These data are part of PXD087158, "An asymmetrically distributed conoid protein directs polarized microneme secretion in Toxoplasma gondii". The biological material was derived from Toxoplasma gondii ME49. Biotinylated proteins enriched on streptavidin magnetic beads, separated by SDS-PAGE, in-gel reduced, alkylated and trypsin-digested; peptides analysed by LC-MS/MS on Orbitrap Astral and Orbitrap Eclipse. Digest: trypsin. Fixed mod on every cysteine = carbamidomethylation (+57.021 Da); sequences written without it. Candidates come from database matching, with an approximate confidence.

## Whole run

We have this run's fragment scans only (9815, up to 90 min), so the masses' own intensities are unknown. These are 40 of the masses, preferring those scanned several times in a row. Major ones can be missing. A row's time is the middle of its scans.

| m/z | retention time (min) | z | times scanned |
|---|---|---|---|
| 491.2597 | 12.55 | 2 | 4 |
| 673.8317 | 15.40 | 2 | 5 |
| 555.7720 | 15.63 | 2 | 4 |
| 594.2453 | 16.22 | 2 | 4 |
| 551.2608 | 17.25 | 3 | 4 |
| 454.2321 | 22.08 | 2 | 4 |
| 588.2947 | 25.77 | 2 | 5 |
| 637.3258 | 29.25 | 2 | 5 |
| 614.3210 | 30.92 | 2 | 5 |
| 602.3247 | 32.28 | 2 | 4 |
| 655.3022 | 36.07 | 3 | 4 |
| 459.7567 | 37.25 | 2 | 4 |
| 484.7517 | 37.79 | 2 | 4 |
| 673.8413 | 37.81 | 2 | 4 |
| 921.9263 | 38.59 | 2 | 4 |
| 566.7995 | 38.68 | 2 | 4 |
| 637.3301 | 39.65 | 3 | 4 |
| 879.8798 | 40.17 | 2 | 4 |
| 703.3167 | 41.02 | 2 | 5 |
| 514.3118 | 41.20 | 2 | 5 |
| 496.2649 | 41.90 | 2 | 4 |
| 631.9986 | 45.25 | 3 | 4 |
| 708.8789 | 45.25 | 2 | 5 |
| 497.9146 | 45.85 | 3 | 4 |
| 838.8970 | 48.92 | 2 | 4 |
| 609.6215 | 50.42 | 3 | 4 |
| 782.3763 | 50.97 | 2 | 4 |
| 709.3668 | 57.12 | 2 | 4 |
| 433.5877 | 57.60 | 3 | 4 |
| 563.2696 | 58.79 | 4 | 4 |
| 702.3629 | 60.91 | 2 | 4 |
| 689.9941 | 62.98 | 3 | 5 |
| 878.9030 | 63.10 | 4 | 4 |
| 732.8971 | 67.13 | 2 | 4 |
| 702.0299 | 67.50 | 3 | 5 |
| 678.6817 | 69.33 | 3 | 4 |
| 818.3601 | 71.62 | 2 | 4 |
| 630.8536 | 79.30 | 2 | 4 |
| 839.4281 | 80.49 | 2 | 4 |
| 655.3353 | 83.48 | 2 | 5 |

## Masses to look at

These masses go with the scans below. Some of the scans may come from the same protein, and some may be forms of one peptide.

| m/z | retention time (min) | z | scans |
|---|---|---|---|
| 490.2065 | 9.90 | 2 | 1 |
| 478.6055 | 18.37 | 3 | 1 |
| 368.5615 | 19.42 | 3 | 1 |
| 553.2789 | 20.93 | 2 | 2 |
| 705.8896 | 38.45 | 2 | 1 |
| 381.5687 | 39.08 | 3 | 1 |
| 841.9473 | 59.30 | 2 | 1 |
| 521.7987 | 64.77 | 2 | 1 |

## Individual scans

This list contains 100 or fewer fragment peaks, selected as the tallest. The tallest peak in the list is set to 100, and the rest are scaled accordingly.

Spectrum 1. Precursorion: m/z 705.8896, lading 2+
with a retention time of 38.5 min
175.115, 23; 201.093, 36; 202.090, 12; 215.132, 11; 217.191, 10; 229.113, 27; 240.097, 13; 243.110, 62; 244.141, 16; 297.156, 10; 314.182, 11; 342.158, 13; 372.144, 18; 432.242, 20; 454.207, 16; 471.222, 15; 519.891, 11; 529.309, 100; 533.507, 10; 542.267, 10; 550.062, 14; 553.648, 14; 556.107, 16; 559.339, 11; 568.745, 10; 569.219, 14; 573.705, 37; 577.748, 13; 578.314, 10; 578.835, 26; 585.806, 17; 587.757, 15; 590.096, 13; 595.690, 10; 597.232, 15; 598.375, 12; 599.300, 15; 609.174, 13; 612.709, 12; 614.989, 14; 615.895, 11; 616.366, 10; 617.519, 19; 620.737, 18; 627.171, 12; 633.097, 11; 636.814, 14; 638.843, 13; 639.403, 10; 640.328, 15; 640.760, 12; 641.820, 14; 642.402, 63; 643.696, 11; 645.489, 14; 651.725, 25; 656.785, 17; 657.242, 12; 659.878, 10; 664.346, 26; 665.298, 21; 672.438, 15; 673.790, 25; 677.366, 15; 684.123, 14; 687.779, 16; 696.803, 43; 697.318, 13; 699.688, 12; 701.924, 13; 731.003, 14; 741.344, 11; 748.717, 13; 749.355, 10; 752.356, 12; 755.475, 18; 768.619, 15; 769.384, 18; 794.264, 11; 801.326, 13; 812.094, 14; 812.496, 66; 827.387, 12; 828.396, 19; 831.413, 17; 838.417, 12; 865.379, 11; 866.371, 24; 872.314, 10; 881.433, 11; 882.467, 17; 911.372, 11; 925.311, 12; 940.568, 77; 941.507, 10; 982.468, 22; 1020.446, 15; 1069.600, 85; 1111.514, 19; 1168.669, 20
Best match: GGQVEQGILPGTVR (0.99)
Source protein: KOW motif domain-containing protein (TGME49_233000, S8GAM4)
Fragment ions:
* 529.309 = y5
* 642.402 = y6
* 755.475 = y7
* 812.496 = y8
* 940.568 = y9
* 1069.600 = y10
* 1168.669 = y11
* 677.366 = y13^2
* 243.110 = b3
* 471.222 = b5
* 769.384 = b8
* 882.467 = b9
* 752.356 = b8-NH3

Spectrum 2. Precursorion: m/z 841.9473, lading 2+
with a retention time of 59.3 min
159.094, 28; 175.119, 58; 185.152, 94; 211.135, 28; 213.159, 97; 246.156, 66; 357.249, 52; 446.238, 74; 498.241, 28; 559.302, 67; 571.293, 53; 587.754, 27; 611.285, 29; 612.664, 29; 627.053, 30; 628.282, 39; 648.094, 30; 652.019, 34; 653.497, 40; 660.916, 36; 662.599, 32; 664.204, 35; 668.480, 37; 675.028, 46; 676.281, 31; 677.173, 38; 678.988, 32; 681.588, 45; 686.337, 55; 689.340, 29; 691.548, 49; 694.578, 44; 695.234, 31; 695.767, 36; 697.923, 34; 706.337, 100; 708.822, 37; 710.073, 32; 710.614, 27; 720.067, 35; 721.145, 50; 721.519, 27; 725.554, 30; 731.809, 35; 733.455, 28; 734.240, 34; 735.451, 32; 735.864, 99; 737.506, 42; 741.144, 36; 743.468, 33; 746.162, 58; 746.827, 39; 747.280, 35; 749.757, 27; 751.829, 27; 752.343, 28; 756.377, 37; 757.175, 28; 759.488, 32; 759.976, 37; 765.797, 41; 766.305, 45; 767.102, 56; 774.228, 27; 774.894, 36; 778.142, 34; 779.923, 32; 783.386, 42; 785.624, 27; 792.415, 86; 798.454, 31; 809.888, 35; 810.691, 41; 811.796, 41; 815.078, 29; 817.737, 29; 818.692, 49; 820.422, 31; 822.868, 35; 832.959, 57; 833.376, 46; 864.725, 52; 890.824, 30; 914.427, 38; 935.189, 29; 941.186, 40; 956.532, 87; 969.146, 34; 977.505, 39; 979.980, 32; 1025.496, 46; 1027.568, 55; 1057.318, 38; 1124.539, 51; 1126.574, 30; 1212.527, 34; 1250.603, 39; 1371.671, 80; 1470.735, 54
Best match: VLVDDNAIHFIAEAR (0.99)
Source protein: Uncharacterized protein (TGME49_209600, A0A125YSN3)
Fragment ions:
* 175.119 = y1
* 246.156 = y2
* 446.238 = y4
* 956.532 = y8
* 1027.568 = y9
* 1371.671 = y12
* 686.337 = y12^2
* 1470.735 = y13
* 735.864 = y13^2
* 792.415 = y14^2
* 213.159 = b2
* 977.505 = b9

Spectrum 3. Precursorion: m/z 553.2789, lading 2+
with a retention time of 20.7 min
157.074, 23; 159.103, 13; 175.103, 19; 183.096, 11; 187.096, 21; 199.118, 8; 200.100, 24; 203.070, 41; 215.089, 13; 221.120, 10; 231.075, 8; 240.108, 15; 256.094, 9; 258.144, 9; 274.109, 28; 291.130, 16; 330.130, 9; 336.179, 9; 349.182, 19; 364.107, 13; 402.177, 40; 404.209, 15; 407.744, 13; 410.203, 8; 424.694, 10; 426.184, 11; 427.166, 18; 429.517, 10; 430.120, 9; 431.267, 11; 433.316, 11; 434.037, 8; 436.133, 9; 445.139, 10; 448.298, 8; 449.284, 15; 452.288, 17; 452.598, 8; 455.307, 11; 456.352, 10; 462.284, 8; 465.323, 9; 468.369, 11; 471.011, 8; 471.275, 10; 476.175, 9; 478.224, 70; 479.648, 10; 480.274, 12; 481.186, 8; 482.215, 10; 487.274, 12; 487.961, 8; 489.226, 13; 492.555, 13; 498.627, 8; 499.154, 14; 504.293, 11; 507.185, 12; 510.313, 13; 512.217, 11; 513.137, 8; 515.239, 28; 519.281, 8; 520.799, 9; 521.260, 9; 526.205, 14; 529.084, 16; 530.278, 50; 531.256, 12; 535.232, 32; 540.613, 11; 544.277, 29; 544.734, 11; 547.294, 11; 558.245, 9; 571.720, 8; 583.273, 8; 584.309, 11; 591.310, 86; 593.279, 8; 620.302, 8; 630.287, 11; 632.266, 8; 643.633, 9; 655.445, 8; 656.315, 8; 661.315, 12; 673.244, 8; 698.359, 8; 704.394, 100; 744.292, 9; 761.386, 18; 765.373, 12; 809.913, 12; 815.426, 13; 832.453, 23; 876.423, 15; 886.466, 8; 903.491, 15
Best match: SDAQLIESSR (0.99)
Source protein: KOW motif domain-containing protein (TGME49_233000, S8GAM4)
Fragment ions:
* 349.182 = y3
* 478.224 = y4
* 591.310 = y5
* 704.394 = y6
* 832.453 = y7
* 903.491 = y8
* 203.070 = b2
* 274.109 = b3
* 515.239 = b5
* 815.426 = y7-NH3
* 886.466 = y8-NH3
* 256.094 = b3-H2O
* 544.277 = p-H2O^2

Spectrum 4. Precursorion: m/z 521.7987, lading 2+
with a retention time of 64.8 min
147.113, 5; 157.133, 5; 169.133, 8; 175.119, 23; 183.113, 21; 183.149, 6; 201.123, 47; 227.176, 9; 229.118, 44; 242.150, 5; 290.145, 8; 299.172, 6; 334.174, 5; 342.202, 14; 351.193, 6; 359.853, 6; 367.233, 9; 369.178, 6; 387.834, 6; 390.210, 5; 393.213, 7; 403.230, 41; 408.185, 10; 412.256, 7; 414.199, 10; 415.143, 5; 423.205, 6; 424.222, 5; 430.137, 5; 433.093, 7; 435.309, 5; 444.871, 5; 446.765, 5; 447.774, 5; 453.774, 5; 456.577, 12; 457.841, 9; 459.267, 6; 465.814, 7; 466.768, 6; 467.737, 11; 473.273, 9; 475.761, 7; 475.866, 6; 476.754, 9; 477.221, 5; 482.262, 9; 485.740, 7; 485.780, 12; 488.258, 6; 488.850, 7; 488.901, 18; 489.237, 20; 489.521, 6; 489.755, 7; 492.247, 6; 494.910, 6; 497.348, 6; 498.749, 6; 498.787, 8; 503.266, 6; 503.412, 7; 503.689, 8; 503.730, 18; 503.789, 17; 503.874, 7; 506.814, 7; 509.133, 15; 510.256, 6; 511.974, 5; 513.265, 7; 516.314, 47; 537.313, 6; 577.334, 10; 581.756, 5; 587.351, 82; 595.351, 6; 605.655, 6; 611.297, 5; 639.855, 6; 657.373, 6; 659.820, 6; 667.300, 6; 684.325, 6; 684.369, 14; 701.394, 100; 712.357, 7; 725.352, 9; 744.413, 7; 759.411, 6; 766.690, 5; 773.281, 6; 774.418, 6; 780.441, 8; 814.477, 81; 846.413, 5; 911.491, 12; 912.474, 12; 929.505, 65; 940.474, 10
Best match: LDLNALLDR (0.99)
Source protein: KOW motif domain-containing protein (TGME49_233000, S8GAM4)
Fragment ions:
* 175.119 = y1
* 290.145 = y2
* 403.230 = y3
* 516.314 = y4
* 587.351 = y5
* 701.394 = y6
* 814.477 = y7
* 929.505 = y8
* 229.118 = b2
* 342.202 = b3
* 684.369 = y6-NH3
* 911.491 = y8-H2O
* 912.474 = y8-NH3
* 510.256 = b5-NH3
* 201.123 = a2
* 227.176 = int(LL)
* 299.172 = int(LNA)
* 412.256 = int(LNAL)
* 414.199 = int(DLNA)

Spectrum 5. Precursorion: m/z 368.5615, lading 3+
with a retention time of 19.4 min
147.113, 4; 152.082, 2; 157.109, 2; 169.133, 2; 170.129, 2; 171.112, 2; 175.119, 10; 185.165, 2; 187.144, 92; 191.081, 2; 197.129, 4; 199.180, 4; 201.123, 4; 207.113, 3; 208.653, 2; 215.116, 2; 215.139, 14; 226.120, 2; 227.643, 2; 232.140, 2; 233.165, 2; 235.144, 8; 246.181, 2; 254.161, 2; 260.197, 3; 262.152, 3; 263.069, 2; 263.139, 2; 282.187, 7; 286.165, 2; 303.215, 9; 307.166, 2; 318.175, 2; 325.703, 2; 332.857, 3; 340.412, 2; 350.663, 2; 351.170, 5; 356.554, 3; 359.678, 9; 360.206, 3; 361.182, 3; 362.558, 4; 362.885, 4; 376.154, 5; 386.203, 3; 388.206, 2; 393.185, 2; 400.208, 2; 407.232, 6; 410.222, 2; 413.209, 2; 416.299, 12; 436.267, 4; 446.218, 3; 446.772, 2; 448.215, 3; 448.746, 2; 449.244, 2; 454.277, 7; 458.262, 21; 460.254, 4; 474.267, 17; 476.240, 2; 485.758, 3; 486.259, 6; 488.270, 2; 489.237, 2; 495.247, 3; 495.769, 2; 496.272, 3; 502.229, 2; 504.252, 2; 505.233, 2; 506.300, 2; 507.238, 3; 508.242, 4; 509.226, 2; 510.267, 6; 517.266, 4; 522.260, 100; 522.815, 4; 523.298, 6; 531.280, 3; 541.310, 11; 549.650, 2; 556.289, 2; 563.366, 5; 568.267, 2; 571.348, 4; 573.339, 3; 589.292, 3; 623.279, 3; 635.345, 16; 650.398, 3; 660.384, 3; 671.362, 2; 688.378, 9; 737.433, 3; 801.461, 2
Best match: RPLSSFLKR (0.99)
Source protein: KOW motif domain-containing protein (TGME49_233000, S8GAM4)
Fragment ions:
* 175.119 = y1
* 303.215 = y2
* 416.299 = y3
* 208.653 = y3^2
* 563.366 = y4
* 282.187 = y4^2
* 650.398 = y5
* 325.703 = y5^2
* 737.433 = y6
* 254.161 = b2
* 454.277 = b4
* 227.643 = b4^2
* 541.310 = b5
* 688.378 = b6
* 801.461 = b7
* 157.109 = y1-H2O
* 436.267 = b4-H2O
* 523.298 = b5-H2O
* 262.152 = b5-H2O^2
* 660.384 = a6
* 362.558 = p-H2O^3
* 362.885 = p-NH3^3

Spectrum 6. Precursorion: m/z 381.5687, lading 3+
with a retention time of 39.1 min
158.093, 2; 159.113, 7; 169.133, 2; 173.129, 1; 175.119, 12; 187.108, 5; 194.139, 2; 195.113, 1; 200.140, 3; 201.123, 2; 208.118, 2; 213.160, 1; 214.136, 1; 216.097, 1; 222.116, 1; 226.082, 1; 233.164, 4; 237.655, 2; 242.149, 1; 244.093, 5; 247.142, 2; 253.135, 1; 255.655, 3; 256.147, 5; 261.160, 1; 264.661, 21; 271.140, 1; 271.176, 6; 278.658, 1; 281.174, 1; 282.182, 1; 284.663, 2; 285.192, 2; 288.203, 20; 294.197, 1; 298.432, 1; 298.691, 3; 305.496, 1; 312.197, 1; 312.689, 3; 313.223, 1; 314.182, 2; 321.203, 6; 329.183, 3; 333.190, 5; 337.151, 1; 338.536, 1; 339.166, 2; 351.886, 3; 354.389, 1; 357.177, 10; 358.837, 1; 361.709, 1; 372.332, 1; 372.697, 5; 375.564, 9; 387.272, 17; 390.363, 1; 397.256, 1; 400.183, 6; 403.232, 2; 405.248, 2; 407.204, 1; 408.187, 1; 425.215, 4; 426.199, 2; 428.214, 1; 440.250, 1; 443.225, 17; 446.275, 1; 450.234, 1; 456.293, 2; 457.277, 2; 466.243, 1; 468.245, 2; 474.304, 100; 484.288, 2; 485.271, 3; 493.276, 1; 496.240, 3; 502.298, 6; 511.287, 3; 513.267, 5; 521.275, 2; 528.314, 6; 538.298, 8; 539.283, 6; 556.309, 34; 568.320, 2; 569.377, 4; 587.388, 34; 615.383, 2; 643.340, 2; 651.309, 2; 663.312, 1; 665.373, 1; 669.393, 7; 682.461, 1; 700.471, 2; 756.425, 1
Best match: AKNELLSVLR (0.99)
Source protein: Uncharacterized protein (TGME49_209600, A0A125YSN3)
Fragment ions:
* 175.119 = y1
* 288.203 = y2
* 387.272 = y3
* 194.139 = y3^2
* 474.304 = y4
* 237.655 = y4^2
* 587.388 = y5
* 294.197 = y5^2
* 700.471 = y6
* 200.140 = b2
* 314.182 = b3
* 443.225 = b4
* 222.116 = b4^2
* 556.309 = b5
* 278.658 = b5^2
* 669.393 = b6
* 756.425 = b7
* 158.093 = y1-NH3
* 271.176 = y2-NH3
* 456.293 = y4-H2O
* 457.277 = y4-NH3
* 569.377 = y5-H2O
* 285.192 = y5-H2O^2
* 682.461 = y6-H2O
* 425.215 = b4-H2O
* 426.199 = b4-NH3
* 538.298 = b5-H2O
* 539.283 = b5-NH3
* 528.314 = a5
* 375.564 = p-H2O^3
* 159.113 = int(SV-CO)
* 173.129 = int(LS-CO)
* 187.108 = int(SV)
* 201.123 = int(LS)
* 213.160 = int(VL)
* 216.097 = int(NE-CO)
* 226.082 = int(NE-H2O)
* 244.093 = int(NE)
* 339.166 = int(NEL-H2O)
* 357.177 = int(NEL)
* 485.271 = int(KNEL)

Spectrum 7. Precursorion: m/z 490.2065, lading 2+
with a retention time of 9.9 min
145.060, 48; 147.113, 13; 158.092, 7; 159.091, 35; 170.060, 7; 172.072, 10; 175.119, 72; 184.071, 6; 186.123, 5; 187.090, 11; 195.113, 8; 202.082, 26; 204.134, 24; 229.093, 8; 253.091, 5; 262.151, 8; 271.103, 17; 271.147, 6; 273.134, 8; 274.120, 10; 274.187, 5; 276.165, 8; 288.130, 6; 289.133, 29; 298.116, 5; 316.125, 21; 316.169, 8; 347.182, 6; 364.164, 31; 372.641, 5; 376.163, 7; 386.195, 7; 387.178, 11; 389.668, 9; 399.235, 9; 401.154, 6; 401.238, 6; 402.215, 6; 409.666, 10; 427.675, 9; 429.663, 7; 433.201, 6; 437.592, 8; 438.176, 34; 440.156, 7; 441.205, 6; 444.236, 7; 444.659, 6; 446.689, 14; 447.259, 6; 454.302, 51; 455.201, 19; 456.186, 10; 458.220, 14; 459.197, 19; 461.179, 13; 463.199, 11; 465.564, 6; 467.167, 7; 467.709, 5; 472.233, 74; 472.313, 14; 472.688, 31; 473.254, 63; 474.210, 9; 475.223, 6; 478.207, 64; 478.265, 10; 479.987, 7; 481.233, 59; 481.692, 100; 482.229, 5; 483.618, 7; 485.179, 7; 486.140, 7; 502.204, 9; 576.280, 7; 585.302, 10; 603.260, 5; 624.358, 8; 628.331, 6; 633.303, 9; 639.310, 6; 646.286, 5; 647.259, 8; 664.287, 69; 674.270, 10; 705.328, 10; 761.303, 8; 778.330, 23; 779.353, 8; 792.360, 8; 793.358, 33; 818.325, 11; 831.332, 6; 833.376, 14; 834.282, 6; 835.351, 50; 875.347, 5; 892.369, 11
Best match: SGGNWNCGK (0.99)
Source protein: 3-methyl-2-oxobutanoate dehydrogenase (2-methylpropanoyl-transferring) (TGME49_314400, A0A125YX31)
Fragment ions:
* 147.113 = y1
* 204.134 = y2
* 364.164 = y3
* 478.207 = y4
* 664.287 = y5
* 778.330 = y6
* 389.668 = y6^2
* 835.351 = y7
* 892.369 = y8
* 446.689 = y8^2
* 145.060 = b2
* 202.082 = b3
* 316.125 = b4
* 502.204 = b5
* 186.123 = y2-H2O
* 461.179 = y4-NH3
* 647.259 = y5-NH3
* 761.303 = y6-NH3
* 818.325 = y7-NH3
* 409.666 = y7-NH3^2
* 875.347 = y8-NH3
* 438.176 = y8-NH3^2
* 184.071 = b3-H2O
* 298.116 = b4-H2O
* 485.179 = b5-NH3
* 288.130 = a4
* 474.210 = a5
* 481.692 = p-NH3^2
* 172.072 = int(GN)
* 229.093 = int(GGN)
* 159.091 = imm W

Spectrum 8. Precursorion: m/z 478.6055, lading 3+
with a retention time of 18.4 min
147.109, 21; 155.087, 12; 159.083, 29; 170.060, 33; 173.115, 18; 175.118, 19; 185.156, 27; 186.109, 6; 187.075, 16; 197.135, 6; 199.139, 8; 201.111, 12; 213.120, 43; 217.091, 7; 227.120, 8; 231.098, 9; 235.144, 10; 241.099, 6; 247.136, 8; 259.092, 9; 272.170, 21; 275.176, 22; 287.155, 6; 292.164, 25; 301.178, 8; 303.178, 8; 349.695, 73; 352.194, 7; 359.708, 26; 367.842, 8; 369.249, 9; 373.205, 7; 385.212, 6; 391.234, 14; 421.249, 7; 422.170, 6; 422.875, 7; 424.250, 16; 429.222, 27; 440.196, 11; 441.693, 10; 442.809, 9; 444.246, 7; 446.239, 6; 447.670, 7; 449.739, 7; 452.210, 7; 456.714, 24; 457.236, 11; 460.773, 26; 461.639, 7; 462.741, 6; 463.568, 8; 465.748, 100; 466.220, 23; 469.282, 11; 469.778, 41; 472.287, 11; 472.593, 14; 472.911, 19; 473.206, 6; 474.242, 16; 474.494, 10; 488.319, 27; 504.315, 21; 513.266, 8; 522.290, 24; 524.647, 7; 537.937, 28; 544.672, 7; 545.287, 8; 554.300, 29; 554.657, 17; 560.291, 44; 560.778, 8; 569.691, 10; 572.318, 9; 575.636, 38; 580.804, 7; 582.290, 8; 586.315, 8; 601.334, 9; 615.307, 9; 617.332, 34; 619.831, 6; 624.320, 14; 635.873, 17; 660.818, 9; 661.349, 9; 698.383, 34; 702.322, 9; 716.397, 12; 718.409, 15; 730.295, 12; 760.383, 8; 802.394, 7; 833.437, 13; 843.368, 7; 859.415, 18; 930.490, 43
Best match: YKVLPDTENVKK (0.99)
Source protein: Uncharacterized protein (TGME49_209600, A0A125YSN3)
Fragment ions:
* 488.319 = y4
* 718.409 = y6
* 359.708 = y6^2
* 833.437 = y7
* 930.490 = y8
* 465.748 = y8^2
* 522.290 = y9^2
* 635.873 = y11^2
* 424.250 = y11^3
* 292.164 = b2
* 391.234 = b3
* 504.315 = b4
* 716.397 = b6
* 457.236 = y8-NH3^2
* 698.383 = b6-H2O
* 349.695 = b6-H2O^2

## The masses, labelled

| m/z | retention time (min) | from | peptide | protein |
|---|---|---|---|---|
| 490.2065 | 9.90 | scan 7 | SGGNWNCGK | 3-methyl-2-oxobutanoate dehydrogenase (2-methylpropanoyl-transferring) (A0A125YX31) |
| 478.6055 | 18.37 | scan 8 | YKVLPDTENVKK | Uncharacterized protein (A0A125YSN3) |
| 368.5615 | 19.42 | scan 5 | RPLSSFLKR | KOW motif domain-containing protein (S8GAM4) |
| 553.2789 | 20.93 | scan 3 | SDAQLIESSR | KOW motif domain-containing protein (S8GAM4) |
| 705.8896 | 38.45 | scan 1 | GGQVEQGILPGTVR | KOW motif domain-containing protein (S8GAM4) |
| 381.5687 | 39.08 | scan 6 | AKNELLSVLR | Uncharacterized protein (A0A125YSN3) |
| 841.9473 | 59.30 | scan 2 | VLVDDNAIHFIAEAR | Uncharacterized protein (A0A125YSN3) |
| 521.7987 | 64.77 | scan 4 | LDLNALLDR | KOW motif domain-containing protein (S8GAM4) |

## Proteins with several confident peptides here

- Scans 1, 3, 4 and 5: 4 peptides of KOW motif domain-containing protein (TGME49_233000, S8GAM4). These scans cover residues 368-376, 413-426, 478-486 and 879-888 of its 1169 residues.
- Scans 2, 6 and 8: 3 peptides of Uncharacterized protein (TGME49_209600, A0A125YSN3). These scans cover residues 114-123, 127-141 and 159-170 of its 451 residues.